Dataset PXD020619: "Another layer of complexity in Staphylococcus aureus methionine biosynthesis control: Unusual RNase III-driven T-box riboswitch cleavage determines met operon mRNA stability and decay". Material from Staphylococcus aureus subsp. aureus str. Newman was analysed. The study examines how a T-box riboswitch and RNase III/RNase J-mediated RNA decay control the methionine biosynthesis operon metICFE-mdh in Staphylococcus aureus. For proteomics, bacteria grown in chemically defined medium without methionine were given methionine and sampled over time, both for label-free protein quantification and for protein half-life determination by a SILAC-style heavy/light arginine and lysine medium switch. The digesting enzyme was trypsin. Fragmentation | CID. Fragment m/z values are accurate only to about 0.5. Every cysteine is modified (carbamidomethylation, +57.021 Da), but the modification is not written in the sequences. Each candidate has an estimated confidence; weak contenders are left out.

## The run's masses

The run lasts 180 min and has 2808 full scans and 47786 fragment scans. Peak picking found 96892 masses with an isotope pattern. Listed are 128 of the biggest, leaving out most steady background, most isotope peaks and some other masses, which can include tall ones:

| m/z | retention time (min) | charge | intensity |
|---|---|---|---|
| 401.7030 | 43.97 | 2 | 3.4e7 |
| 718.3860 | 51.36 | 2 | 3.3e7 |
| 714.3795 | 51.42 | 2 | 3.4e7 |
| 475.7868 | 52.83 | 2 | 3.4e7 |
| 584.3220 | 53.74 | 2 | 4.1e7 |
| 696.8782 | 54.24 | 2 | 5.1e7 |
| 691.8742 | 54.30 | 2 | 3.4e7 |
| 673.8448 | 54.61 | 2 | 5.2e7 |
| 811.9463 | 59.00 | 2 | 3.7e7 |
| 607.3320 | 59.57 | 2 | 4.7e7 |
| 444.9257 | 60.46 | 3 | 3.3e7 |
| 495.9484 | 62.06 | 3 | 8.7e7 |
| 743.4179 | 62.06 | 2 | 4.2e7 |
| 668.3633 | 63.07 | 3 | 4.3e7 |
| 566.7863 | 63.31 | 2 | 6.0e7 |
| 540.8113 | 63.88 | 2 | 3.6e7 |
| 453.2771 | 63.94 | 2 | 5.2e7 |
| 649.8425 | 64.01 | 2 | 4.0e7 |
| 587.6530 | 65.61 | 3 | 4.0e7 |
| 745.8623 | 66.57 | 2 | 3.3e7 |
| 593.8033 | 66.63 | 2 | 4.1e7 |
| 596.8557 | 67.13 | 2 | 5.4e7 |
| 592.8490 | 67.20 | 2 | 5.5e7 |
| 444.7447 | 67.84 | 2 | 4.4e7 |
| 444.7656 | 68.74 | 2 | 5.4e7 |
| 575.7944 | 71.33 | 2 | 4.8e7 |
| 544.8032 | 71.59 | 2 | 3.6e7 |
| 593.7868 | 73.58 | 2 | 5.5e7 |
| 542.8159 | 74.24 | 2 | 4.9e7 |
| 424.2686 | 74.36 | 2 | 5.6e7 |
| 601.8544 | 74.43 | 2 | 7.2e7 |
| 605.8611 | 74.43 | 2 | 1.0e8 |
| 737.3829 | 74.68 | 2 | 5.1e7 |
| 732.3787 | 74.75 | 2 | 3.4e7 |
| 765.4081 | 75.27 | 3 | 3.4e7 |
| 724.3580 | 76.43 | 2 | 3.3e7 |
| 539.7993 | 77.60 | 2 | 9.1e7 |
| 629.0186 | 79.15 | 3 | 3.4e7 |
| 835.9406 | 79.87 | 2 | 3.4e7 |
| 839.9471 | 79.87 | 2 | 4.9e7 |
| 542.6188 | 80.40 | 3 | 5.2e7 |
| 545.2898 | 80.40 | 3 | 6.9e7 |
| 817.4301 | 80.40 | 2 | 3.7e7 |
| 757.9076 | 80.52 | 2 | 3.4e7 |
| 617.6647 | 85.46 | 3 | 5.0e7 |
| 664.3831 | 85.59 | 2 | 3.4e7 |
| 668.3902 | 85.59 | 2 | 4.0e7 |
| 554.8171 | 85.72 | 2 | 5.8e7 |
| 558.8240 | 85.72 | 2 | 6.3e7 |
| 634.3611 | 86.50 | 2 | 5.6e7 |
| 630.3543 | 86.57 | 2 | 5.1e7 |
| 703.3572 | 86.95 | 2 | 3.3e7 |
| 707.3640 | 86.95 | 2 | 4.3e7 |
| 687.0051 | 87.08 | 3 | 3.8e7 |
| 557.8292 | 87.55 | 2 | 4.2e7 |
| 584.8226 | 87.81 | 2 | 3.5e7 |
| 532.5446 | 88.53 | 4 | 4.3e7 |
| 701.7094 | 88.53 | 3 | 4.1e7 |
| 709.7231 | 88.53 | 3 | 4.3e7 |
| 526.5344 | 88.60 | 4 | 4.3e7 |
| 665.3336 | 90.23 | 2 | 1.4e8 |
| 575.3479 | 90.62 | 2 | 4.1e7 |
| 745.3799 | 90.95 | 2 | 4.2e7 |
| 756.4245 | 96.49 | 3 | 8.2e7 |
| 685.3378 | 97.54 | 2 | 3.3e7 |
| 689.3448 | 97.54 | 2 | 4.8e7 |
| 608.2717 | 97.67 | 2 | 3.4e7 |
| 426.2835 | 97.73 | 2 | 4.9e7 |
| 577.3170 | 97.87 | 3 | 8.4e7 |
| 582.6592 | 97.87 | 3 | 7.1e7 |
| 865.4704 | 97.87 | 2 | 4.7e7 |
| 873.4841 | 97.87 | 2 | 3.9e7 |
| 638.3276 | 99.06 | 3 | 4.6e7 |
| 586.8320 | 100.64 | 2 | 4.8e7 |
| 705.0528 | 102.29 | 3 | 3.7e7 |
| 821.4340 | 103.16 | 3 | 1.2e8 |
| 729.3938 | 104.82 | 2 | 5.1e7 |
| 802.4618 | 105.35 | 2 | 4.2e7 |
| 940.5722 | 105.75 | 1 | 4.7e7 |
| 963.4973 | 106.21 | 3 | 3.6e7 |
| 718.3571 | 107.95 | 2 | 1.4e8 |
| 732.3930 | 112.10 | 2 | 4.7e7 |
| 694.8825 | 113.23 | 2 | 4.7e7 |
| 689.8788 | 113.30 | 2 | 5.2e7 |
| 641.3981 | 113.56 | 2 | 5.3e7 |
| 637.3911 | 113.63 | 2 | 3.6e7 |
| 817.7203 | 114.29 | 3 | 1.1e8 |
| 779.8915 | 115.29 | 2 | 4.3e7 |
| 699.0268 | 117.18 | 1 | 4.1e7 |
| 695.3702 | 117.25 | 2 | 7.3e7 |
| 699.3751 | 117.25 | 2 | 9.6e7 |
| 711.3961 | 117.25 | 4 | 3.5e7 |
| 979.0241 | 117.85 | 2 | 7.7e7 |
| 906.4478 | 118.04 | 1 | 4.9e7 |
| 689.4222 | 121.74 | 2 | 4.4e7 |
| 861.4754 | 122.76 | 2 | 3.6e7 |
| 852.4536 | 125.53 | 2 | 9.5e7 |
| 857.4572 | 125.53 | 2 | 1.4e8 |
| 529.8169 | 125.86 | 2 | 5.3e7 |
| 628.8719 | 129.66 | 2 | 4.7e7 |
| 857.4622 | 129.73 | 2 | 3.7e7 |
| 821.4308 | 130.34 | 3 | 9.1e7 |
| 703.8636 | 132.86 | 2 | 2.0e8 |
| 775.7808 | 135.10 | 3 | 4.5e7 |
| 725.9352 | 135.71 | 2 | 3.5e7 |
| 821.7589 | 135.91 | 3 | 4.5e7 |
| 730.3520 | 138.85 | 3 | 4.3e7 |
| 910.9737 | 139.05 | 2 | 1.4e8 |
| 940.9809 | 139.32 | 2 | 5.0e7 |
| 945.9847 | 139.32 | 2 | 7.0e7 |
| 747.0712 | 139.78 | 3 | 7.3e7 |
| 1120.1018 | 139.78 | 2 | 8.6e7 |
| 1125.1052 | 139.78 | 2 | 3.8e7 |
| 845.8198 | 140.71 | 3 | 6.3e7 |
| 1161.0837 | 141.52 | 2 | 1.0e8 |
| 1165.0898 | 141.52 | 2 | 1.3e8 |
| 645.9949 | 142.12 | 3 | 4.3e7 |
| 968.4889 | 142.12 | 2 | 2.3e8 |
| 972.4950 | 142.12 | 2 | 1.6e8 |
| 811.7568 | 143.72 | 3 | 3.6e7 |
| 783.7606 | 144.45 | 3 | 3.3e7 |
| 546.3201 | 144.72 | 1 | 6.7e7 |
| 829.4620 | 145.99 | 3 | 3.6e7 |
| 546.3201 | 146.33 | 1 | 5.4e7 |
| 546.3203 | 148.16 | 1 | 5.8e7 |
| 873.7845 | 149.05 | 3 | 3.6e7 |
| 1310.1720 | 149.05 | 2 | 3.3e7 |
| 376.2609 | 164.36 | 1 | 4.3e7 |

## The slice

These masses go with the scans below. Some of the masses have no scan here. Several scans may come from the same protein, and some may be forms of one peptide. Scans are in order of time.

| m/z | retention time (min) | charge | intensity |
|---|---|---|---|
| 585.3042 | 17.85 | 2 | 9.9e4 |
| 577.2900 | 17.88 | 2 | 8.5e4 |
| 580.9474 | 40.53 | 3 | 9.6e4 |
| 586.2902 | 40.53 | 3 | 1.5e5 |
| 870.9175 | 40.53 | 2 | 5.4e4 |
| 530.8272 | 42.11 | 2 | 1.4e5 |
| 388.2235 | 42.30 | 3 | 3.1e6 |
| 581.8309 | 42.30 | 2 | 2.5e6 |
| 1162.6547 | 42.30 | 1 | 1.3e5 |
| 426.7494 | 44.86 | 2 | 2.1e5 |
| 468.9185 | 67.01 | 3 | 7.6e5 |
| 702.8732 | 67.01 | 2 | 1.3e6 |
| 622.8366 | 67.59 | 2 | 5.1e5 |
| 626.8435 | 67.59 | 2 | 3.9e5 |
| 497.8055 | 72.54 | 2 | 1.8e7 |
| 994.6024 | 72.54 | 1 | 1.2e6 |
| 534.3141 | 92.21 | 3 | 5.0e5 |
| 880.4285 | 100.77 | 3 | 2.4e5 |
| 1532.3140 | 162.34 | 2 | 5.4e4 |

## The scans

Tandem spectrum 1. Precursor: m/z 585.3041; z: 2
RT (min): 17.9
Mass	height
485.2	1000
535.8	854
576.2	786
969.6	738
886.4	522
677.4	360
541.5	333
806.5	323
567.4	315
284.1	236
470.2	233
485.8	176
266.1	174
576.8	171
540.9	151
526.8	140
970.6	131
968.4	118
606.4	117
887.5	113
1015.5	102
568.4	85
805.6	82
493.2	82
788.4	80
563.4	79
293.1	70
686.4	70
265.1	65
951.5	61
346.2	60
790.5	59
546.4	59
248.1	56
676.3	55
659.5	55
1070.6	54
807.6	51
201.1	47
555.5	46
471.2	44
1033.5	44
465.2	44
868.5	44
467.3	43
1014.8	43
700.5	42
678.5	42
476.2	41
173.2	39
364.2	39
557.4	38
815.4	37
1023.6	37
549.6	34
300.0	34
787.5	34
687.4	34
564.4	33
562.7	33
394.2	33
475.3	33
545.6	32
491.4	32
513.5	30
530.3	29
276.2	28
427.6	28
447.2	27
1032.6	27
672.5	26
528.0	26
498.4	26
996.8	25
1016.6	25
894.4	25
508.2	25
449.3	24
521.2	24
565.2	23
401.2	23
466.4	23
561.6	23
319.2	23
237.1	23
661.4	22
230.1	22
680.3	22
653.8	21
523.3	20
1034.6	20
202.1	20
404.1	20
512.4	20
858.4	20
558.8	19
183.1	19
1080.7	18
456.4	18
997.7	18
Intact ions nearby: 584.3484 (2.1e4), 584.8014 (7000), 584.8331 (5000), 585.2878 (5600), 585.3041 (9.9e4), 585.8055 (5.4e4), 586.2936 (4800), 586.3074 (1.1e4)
Sequences that fit:
1) VTYEAK[Label:13C(6)15N(2)]GEEK[Label:13C(6)15N(2)] (0.99)
Peak labels:
- 485.2: y8 2+
- 535.8: y9 2+
- 576.2: prec-H2O 2+
- 969.6: y8
- 886.4: b8
- 677.4: y6
- 806.5: y7
- 284.1: y2
- 470.2: y4
- 266.1: y2-H2O
- 526.8: y9-H2O 2+
- 970.6: y8 13C
- 606.4: y5
- 887.5: b8 13C
- 1015.5: b9
- 493.2: b4
- 788.4: y7-H2O
- 951.5: y8-H2O
- 346.2: b3-H2O
- 1070.6: y9
- 807.6: y7 13C
- 201.1: b2
- 471.2: y4 13C
- 465.2: a4
- 868.5: b8-H2O
- 700.5: b6
- 678.5: y6 13C
- 173.2: a2
- 364.2: b3
- 475.3: b4-H2O
- 1016.6: b9 13C
- 183.1: b2-H2O

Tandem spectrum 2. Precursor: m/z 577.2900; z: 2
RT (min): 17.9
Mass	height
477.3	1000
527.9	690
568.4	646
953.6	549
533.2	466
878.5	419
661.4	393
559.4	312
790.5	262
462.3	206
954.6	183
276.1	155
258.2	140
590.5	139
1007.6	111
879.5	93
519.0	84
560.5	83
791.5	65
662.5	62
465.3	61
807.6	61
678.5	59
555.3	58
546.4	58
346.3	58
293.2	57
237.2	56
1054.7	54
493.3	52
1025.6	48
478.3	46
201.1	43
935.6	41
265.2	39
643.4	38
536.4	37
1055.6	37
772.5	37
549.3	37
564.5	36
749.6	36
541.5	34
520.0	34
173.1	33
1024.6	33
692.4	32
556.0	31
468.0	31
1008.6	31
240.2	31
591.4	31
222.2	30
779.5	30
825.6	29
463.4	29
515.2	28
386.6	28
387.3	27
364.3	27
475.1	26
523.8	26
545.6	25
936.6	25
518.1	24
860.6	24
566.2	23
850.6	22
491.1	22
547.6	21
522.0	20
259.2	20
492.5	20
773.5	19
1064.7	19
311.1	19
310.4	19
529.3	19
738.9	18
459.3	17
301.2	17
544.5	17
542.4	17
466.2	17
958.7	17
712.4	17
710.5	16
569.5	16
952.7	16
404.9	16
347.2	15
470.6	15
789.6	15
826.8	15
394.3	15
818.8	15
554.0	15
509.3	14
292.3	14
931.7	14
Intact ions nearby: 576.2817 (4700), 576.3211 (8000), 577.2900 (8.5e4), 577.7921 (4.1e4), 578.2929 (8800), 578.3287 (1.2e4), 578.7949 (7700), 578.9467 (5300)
Against scan 1, the neutral mass is about 16.03 Da lighter. Shared peaks include that scan's b2, b3 and b4. Shifted by that mass, divided by the ion's charge: that scan's y5 to 590.5, y6 to 661.4, y7 to 790.5, y8 to 953.6, y8 2+ to 477.3.
Sequences that fit:
1) VTYEAKGEEK (0.99)
Peak labels:
- 477.3: y8 2+
- 527.9: y9 2+
- 568.4: prec-H2O 2+
- 953.6: y8
- 878.5: b8
- 661.4: y6
- 790.5: y7
- 462.3: y4
- 954.6: y8 13C
- 276.1: y2
- 258.2: y2-H2O
- 590.5: y5
- 1007.6: b9
- 879.5: b8 13C
- 519.0: y9-H2O 2+
- 791.5: y7 13C
- 662.5: y6 13C
- 465.3: a4
- 546.4: b5-H2O
- 346.3: b3-H2O
- 1054.7: y9
- 493.3: b4
- 201.1: b2
- 935.6: y8-H2O
- 643.4: y6-H2O
- 1055.6: y9 13C
- 772.5: y7-H2O
- 564.5: b5
- 749.6: b7
- 692.4: b6
- 1008.6: b9 13C
- 591.4: y5 13C
- 463.4: y4 13C
- 364.3: b3
- 860.6: b8-H2O

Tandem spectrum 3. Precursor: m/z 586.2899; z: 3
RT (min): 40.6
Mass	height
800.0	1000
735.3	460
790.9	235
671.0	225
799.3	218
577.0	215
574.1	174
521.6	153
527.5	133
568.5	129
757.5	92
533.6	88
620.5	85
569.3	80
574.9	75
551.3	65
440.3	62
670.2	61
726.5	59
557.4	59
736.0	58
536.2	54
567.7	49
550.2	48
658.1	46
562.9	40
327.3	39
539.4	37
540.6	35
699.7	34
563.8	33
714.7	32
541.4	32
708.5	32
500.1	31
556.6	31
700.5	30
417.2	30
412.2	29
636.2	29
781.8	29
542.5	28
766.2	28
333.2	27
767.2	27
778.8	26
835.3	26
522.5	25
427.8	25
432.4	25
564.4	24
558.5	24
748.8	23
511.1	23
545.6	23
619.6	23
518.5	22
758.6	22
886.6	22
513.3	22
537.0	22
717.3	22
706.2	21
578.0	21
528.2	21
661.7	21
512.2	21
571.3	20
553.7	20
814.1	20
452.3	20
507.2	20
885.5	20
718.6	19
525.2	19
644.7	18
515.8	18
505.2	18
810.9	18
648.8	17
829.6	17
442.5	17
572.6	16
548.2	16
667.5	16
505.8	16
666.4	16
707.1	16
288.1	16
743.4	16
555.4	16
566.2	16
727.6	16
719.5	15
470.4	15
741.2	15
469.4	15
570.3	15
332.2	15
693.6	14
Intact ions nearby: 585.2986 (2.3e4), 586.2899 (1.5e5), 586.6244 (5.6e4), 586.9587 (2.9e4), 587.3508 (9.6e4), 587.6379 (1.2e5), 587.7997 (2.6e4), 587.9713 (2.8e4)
Sequences that fit:
1) SAEETDNGVK[Label:13C(6)15N(2)]VTYEAK[Label:13C(6)15N(2)] (0.99)
Peak labels:
- 800.0: y14 2+
- 735.3: y13 2+
- 790.9: y14-H2O 2+
- 671.0: y12 2+
- 757.5: b14-H2O 2+
- 533.6: y14 3+
- 620.5: b12 2+ or y11 2+
- 417.2: b4

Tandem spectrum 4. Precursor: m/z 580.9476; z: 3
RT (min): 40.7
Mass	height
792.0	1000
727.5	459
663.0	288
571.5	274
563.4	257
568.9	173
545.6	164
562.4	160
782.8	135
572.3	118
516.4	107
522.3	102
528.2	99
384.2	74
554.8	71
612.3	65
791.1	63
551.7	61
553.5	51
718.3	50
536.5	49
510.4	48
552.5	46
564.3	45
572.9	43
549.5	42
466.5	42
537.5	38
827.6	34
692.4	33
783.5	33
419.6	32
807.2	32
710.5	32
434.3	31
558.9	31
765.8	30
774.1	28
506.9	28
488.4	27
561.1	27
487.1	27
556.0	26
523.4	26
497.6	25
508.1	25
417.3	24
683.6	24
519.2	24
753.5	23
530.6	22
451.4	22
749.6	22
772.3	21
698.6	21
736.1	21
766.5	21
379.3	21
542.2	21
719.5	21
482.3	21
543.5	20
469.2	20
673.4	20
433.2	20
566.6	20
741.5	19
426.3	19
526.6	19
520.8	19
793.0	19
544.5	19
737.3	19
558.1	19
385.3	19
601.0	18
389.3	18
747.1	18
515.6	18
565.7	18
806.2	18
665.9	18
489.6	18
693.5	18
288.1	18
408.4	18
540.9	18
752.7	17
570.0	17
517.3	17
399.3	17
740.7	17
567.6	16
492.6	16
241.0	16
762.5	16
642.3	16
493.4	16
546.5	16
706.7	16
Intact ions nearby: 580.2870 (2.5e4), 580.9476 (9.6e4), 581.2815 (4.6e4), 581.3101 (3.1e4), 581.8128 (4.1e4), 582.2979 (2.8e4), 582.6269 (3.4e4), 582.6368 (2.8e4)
Compared with scan 3, this peptide measures about 16.03 Da lighter. Moved by the same mass, divided by the ion's charge: that scan's y12 2+ to 663.0, y13 2+ to 727.5, y14 2+ to 792.0.
Sequences that fit:
1) SAEETDNGVKVTYEAK (0.99)
Peak labels:
- 792.0: y14 2+
- 727.5: y13 2+
- 663.0: y12 2+
- 516.4: b10 2+
- 710.5: y6

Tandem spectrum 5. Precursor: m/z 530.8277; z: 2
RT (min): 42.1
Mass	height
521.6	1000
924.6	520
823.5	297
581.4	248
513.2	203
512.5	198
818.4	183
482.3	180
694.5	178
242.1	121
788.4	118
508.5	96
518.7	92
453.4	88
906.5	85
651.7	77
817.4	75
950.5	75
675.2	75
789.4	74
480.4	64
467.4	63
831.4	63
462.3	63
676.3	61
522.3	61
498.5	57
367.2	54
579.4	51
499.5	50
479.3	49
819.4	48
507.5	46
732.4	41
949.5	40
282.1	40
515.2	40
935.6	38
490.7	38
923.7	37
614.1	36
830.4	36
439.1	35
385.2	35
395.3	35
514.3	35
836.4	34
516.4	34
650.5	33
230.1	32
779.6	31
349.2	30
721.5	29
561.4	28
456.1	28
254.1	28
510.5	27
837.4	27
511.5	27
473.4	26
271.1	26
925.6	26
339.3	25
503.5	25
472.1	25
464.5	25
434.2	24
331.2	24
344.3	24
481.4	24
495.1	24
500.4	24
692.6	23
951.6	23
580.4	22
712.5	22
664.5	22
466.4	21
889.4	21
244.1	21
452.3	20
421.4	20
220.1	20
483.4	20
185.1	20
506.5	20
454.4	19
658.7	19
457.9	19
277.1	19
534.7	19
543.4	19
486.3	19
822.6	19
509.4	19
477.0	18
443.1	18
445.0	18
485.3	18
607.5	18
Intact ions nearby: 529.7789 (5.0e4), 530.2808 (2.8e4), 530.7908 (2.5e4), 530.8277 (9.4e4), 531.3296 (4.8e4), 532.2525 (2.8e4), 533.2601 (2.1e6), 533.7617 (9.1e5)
Sequences that fit:
1) K[Label:13C(6)15N(2)]TEIVSIPR[Label:13C(6)15N(4)] (0.99)
Peak labels:
- 521.6: prec-H2O 2+
- 924.6: y8
- 823.5: y7
- 581.4: y5
- 482.3: y4
- 694.5: y6
- 242.1: y4 2+
- 906.5: y8-H2O
- 480.4: b4
- 462.3: b4-H2O
- 367.2: b3
- 579.4: b5
- 395.3: y3
- 779.6: b7
- 349.2: b3-H2O
- 561.4: b5-H2O
- 925.6: y8 13C
- 481.4: b4 13C
- 580.4: b5 13C
- 220.1: b2-H2O
- 483.4: y4 13C

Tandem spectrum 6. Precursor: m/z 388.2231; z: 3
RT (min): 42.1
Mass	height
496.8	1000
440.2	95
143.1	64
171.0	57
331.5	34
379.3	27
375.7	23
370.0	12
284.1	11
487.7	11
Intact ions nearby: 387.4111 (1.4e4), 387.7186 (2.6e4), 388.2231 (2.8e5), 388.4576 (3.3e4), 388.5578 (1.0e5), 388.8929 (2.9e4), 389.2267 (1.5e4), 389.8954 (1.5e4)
Sequences that fit:
1) GLLEVDK[Label:13C(6)15N(2)]QSR[Label:13C(6)15N(4)] (0.85)
2) something unlisted (0.15)
Peak labels:
- 496.8: y8 2+
- 440.2: y7 2+
- 143.1: a2
- 171.0: b2
- 331.5: y8 3+
- 375.7: y6 2+

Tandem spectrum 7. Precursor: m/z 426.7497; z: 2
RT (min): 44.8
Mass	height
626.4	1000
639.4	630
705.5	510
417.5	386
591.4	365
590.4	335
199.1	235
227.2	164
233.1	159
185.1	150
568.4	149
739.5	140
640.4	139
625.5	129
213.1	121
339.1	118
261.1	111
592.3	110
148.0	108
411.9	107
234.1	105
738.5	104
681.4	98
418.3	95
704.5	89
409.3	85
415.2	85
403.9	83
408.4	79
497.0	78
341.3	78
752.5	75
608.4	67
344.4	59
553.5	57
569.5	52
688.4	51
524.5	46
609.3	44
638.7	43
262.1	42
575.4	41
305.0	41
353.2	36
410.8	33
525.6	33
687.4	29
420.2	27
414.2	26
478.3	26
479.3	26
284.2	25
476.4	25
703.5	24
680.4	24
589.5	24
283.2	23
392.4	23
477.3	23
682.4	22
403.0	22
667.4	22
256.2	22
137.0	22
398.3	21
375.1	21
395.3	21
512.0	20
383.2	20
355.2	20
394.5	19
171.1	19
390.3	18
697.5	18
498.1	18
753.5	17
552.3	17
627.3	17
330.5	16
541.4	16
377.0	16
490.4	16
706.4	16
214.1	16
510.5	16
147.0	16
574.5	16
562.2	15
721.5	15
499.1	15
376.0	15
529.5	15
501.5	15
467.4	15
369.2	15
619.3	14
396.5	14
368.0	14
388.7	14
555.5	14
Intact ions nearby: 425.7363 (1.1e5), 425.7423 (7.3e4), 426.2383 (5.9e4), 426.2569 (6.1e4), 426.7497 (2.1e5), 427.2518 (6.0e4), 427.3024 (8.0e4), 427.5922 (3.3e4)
Sequences that fit:
1) LLK[Label:13C(6)15N(2)]DNLE (0.95)
Peak labels:
- 626.4: y5
- 705.5: b6
- 417.5: prec-H2O 2+
- 199.1: a2
- 227.2: b2
- 739.5: y6
- 261.1: y2
- 148.0: y1
- 688.4: b6-NH3
- 687.4: b6-H2O
- 478.3: b4
- 627.3: y5 13C
- 706.4: b6 13C

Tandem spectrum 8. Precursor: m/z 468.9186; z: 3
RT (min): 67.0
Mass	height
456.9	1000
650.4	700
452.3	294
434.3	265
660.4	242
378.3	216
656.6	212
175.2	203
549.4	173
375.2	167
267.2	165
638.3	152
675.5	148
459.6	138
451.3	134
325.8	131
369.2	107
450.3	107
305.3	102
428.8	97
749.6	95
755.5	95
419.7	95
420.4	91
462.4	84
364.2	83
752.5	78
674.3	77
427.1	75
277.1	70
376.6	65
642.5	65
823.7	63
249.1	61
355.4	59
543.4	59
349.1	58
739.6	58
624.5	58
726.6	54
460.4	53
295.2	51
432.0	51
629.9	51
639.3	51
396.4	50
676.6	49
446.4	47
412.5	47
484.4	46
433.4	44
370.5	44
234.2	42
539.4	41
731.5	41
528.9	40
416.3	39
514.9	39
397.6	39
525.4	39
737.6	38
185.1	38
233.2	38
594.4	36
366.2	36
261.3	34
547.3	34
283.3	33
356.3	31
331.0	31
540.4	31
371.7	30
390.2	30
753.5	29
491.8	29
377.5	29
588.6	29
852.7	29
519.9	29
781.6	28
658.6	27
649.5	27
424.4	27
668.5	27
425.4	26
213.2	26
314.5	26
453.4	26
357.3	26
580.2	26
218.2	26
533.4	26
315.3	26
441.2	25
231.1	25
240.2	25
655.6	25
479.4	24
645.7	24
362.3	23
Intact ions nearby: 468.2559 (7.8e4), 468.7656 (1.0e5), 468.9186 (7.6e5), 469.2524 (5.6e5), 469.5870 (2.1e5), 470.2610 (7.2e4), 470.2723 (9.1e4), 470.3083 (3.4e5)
Sequences that fit:
1) EKGVEIVTEAMAK (0.99)
Peak labels:
- 650.4: y6
- 378.3: b7 2+
- 656.6: b6
- 175.2: y3 2+
- 549.4: y5
- 375.2: y7 2+
- 325.8: y6 2+
- 428.8: b8 2+
- 749.6: y7
- 755.5: b7
- 420.4: y4
- 543.4: b5
- 396.4: b4-H2O
- 525.4: b5-H2O
- 218.2: y2

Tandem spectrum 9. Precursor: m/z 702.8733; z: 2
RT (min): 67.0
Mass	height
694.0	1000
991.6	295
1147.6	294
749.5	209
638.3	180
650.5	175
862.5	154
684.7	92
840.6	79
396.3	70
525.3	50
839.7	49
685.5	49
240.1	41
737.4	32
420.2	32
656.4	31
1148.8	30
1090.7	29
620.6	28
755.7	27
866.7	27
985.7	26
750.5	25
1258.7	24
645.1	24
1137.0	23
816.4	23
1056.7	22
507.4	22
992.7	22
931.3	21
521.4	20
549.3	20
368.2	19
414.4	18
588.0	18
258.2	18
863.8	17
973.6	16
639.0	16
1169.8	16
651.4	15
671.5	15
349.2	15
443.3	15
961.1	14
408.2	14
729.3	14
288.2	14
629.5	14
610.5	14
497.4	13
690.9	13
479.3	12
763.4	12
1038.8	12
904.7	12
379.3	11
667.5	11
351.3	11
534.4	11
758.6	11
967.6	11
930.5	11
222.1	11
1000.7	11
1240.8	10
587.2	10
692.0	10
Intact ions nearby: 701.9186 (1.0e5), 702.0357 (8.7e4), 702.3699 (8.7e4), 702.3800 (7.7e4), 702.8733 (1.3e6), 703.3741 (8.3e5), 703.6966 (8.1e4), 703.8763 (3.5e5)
Same neutral mass as scan 8, in a different charge state and at about the same time. Recurring here: that scan's b6, b7, y4, y6 and y7.
Sequences that fit:
1) EKGVEIVTEAMAK (0.99)
Peak labels:
- 694.0: prec-H2O 2+
- 991.6: y9
- 1147.6: y11
- 749.5: y7
- 638.3: b6-H2O or y12 2+
- 650.5: y6
- 862.5: y8
- 396.3: b4-H2O
- 525.3: b5-H2O
- 839.7: b8-NH3
- 240.1: b2-H2O
- 737.4: b7-H2O
- 420.2: y4
- 656.4: b6
- 1148.8: y11 13C
- 1090.7: y10
- 755.7: b7
- 985.7: b9
- 750.5: y7 13C
- 1056.7: b10
- 992.7: y9 13C
- 651.4: y6 13C

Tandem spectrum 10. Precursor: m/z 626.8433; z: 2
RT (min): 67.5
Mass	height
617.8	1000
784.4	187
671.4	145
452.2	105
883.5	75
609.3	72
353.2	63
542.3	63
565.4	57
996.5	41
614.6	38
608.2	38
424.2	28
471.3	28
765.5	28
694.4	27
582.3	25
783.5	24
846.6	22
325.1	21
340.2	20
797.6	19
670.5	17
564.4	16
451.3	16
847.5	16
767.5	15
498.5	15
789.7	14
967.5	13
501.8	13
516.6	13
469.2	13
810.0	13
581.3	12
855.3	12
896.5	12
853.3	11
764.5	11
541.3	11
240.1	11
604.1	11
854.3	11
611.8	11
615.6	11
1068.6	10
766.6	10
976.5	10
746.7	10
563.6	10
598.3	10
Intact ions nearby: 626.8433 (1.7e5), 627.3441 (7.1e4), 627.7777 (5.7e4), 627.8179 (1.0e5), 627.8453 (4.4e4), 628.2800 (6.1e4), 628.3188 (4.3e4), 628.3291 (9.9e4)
Sequences that fit:
1) QQIVLEAMANK[Label:13C(6)15N(2)] (0.99)
Peak labels:
- 617.8: prec-H2O 2+
- 784.4: y7
- 671.4: y6
- 452.2: b4-NH3
- 883.5: y8
- 353.2: b3-NH3
- 542.3: y5
- 565.4: b5-NH3
- 996.5: y9
- 471.3: y4
- 765.5: b7-NH3
- 694.4: b6-NH3
- 582.3: b5
- 340.2: y3
- 766.6: b7-NH3 13C

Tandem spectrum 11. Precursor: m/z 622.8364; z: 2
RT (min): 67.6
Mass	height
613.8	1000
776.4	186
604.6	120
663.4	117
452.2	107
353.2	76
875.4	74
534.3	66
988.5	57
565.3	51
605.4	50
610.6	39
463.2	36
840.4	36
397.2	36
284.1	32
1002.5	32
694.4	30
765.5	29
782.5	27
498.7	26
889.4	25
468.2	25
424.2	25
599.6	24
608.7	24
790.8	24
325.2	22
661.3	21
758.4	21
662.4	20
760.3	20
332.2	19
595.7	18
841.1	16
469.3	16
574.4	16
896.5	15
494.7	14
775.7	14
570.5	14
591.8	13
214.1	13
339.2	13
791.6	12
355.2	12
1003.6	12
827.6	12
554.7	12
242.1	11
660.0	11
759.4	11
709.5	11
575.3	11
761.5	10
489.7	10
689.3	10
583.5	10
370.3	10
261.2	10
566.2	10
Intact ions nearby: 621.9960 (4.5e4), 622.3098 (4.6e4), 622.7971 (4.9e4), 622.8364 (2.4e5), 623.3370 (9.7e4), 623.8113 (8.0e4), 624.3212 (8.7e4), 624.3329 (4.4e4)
Compared with scan 10, the neutral mass is about 8.01 Da lighter. Shifted by that mass: that scan's y4 to 463.2, y5 to 534.3, y6 to 663.4, y7 to 776.4, y8 to 875.4.
Sequences that fit:
1) QQIVLEAMANK (0.99)
Peak labels:
- 613.8: prec-H2O 2+
- 776.4: y7
- 663.4: y6
- 452.2: b4-NH3
- 353.2: b3-NH3
- 875.4: y8
- 534.3: y5
- 988.5: y9
- 565.3: b5-NH3
- 463.2: y4
- 694.4: b6-NH3
- 765.5: b7-NH3
- 782.5: b7
- 758.4: y7-H2O
- 566.2: b5-NH3 13C

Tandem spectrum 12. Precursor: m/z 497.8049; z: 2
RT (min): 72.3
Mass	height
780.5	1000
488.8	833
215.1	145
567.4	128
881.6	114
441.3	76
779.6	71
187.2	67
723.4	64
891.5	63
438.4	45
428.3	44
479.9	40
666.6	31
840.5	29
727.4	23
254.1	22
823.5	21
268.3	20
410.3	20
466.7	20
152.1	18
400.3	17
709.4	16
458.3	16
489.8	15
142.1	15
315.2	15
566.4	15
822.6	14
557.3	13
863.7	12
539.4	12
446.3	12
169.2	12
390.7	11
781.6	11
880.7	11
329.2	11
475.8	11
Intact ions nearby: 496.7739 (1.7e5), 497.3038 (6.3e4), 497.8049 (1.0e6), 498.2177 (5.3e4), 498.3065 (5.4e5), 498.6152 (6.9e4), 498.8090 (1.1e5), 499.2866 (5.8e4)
Sequences that fit:
1) LTGGVEGLLK[Label:13C(6)15N(2)] (0.99)
Peak labels:
- 780.5: y8
- 488.8: prec-H2O 2+
- 215.1: b2
- 567.4: y5
- 881.6: y9
- 441.3: y9 2+
- 187.2: a2
- 723.4: y7
- 438.4: y4
- 428.3: b5
- 666.6: y6
- 840.5: b9
- 727.4: b8
- 254.1: b3-H2O
- 823.5: b9-NH3
- 268.3: y2
- 557.3: b6
- 781.6: y8 13C

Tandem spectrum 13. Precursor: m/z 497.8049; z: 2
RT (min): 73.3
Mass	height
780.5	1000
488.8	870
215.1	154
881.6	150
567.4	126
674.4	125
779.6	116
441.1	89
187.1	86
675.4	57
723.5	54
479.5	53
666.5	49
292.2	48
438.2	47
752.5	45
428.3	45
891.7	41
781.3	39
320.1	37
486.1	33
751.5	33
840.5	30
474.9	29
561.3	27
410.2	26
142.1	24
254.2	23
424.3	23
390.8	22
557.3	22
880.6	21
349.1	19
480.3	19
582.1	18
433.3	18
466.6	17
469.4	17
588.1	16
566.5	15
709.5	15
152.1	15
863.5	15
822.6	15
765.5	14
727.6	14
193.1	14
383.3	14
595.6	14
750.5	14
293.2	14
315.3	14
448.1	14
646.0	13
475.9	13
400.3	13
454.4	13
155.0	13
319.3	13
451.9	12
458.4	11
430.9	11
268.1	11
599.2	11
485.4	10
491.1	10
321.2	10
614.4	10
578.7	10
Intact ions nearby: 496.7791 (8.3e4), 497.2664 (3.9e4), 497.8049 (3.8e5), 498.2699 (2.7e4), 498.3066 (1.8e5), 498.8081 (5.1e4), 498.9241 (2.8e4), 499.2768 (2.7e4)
The same precursor as scan 12. Recurring here: scan 12's b6, b9, y5, y6, y7, y8, y9 and y9 2+.
Sequences that fit:
1) LTGGVEGLLK[Label:13C(6)15N(2)] (0.99)
Peak labels:
- 780.5: y8
- 488.8: prec-H2O 2+
- 215.1: b2
- 881.6: y9
- 567.4: y5
- 441.1: y9 2+
- 187.1: a2
- 723.5: y7
- 666.5: y6
- 428.3: b5
- 840.5: b9
- 410.2: b5-H2O
- 254.2: b3-H2O
- 390.8: y8 2+
- 557.3: b6

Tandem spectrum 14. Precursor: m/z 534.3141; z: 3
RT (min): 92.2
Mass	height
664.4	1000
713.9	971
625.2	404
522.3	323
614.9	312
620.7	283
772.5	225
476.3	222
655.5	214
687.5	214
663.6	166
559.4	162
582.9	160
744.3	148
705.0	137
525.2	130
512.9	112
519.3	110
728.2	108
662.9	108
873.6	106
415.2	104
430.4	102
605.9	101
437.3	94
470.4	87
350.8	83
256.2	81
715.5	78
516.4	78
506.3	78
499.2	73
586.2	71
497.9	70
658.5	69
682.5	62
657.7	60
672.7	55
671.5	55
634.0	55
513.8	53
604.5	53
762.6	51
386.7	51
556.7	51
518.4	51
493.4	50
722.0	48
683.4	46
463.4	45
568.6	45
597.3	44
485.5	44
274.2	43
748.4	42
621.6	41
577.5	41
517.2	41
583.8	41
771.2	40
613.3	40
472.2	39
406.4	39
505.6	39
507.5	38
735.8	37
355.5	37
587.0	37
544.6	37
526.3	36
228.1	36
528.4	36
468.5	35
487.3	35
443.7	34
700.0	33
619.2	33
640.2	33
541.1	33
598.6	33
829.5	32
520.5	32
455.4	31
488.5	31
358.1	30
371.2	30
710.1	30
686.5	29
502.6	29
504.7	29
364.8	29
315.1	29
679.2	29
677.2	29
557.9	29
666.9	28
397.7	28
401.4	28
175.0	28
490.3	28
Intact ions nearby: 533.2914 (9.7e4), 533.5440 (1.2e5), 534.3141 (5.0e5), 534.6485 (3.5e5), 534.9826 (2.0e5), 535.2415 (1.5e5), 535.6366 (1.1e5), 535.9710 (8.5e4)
Sequences that fit:
1) SSVVNKLTGGVEGLLK (0.99)
Peak labels:
- 664.4: y13 2+
- 713.9: y14 2+
- 614.9: y12 2+ or b13 2+
- 772.5: y8
- 476.3: y14 3+
- 655.5: y13-H2O 2+
- 559.4: y5
- 705.0: y14-H2O 2+
- 512.9: b11-H2O 2+
- 728.2: b15 2+
- 873.6: y9
- 415.2: b8 2+
- 430.4: y4
- 605.9: b13-H2O 2+ or y12-H2O 2+
- 437.3: y9 2+
- 470.4: b5-NH3 or y14-H2O 3+
- 256.2: b3-H2O
- 715.5: y7
- 658.5: y6
- 274.2: b3
- 487.3: b5
- 829.5: b8
- 175.0: b2

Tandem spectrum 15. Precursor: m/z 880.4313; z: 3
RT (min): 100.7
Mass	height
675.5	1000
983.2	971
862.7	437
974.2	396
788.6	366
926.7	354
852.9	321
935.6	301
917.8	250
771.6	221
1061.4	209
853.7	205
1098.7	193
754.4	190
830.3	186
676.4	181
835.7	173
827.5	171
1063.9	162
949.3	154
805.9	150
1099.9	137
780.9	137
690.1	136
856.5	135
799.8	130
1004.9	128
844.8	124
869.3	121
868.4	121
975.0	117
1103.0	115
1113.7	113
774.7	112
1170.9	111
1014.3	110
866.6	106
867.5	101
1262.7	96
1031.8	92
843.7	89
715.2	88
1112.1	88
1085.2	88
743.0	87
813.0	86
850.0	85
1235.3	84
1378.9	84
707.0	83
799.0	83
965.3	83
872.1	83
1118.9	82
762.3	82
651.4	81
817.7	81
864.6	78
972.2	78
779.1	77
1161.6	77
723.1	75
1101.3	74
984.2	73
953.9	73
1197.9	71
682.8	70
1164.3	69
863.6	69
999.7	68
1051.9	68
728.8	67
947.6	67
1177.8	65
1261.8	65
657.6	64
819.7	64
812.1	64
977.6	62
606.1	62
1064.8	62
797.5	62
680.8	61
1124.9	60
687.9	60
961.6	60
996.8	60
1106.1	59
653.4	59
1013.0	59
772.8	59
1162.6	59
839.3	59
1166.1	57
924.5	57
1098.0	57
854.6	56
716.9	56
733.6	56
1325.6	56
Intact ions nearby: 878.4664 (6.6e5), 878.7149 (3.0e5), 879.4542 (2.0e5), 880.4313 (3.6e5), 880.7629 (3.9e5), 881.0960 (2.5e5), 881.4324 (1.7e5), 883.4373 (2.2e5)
Sequences that fit:
1) HQLSGQGGIQSDGLYYFIPSEQSK (0.90)
Peak labels:
- 675.5: y6
- 983.2: b18 2+
- 974.2: b18-H2O 2+
- 788.6: y7
- 926.7: b17 2+
- 852.9: b16 2+
- 935.6: y8
- 771.6: b15 2+ or y7-NH3
- 1098.7: y9
- 676.4: y6 13C
- 1099.9: y9 13C
- 690.1: b14 2+
- 1031.8: b19 2+
- 1378.9: b14
- 651.4: b6
- 817.7: y14 2+
- 1261.8: y10

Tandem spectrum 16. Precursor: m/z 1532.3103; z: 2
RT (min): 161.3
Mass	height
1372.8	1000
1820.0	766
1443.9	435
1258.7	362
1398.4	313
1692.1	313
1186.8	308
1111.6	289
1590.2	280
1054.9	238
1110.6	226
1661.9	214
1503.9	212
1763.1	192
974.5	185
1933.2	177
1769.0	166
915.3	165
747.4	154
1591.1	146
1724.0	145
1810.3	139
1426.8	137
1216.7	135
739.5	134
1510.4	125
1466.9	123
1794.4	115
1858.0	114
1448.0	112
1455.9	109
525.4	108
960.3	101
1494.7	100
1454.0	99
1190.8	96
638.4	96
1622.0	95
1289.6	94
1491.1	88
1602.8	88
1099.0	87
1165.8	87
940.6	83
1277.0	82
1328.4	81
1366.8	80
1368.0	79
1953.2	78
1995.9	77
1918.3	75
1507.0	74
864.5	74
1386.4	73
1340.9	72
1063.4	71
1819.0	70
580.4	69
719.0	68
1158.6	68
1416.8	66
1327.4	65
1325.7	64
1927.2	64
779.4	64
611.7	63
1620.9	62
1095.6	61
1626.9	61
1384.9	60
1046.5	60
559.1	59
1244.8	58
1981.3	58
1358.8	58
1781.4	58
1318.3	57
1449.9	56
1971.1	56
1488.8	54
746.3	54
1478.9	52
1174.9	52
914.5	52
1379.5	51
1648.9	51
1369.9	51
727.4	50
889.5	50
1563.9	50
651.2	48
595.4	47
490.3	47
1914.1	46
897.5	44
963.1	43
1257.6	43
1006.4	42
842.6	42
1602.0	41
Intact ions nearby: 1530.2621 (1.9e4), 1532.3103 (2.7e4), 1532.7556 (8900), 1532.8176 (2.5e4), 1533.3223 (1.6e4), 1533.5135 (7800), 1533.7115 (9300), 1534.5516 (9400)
Sequences that fit:
1) LVVVGGGYIGSELGTAFANFGSEVTILEGAK[Label:13C(6)15N(2)] (0.99)
Peak labels:
- 1372.8: y13
- 1820.0: y18
- 1443.9: y14
- 1258.7: y12
- 1692.1: b18
- 1111.6: y11
- 1054.9: y10
- 1661.9: y16
- 1763.1: y17
- 974.5: a11
- 1933.2: y19
- 1216.7: a13
- 739.5: y7
- 1466.9: y30-H2O 2+
- 1455.9: b16-H2O
- 525.4: y5 or b6
- 638.4: y6
- 1602.8: b17-H2O
- 1953.2: b20
- 1327.4: y27 2+
- 1620.9: b17
- 1384.9: b15-H2O
- 1244.8: b13
- 727.4: b8-H2O
- 897.5: b10-H2O

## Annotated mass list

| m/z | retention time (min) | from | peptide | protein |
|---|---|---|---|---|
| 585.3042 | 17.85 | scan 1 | VTYEAK[Label:13C(6)15N(2)]GEEK[Label:13C(6)15N(2)] | pdhD |
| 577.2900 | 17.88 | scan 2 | VTYEAKGEEK | pdhD |
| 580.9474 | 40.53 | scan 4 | SAEETDNGVKVTYEAK | pdhD |
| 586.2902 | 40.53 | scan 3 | SAEETDNGVK[Label:13C(6)15N(2)]VTYEAK[Label:13C(6)15N(2)] | pdhD |
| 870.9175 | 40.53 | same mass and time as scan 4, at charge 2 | SAEETDNGVKVTYEAK | pdhD |
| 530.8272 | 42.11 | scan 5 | K[Label:13C(6)15N(2)]TEIVSIPR[Label:13C(6)15N(4)] | Cell envelope-related transcriptional attenuator (A0A0H3KIE3) |
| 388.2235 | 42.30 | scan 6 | GLLEVDK[Label:13C(6)15N(2)]QSR[Label:13C(6)15N(4)] | pdhD |
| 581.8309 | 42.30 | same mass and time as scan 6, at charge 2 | GLLEVDK[Label:13C(6)15N(2)]QSR[Label:13C(6)15N(4)] | pdhD |
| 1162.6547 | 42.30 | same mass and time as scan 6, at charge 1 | GLLEVDK[Label:13C(6)15N(2)]QSR[Label:13C(6)15N(4)] | pdhD |
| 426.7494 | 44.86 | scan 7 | LLK[Label:13C(6)15N(2)]DNLE | Cell envelope-related transcriptional attenuator (A0A0H3KIE3) |
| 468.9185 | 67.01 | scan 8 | EKGVEIVTEAMAK | pdhD |
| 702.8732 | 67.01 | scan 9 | EKGVEIVTEAMAK | pdhD |
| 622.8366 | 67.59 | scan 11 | QQIVLEAMANK | Cell envelope-related transcriptional attenuator (A0A0H3KIE3) |
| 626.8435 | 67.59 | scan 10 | QQIVLEAMANK[Label:13C(6)15N(2)] | Cell envelope-related transcriptional attenuator (A0A0H3KIE3) |
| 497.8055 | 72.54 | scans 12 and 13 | LTGGVEGLLK[Label:13C(6)15N(2)] | pdhD |
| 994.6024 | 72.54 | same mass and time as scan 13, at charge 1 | LTGGVEGLLK[Label:13C(6)15N(2)] | pdhD |
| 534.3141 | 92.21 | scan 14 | SSVVNKLTGGVEGLLK | pdhD |
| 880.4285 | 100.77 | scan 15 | HQLSGQGGIQSDGLYYFIPSEQSK | Cell envelope-related transcriptional attenuator (A0A0H3KIE3) |
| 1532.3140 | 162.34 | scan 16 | LVVVGGGYIGSELGTAFANFGSEVTILEGAK[Label:13C(6)15N(2)] | pdhD |

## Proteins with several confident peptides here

- Scans 1, 2, 3, 4, 6, 8, 9, 12, 13, 14 and 16: 7 peptides of Dihydrolipoyl dehydrogenase (pdhD, P0A0E8). These scans cover residues 93-108, 179-209, 229-261 and 294-303 of its 468 residues.
- Scans 5, 7, 10, 11 and 15: 4 peptides of Cell envelope-related transcriptional attenuator (NWMN_2211, A0A0H3KIE3). These scans cover residues 105-113, 223-233, 280-303 and 309-315 of its 315 residues.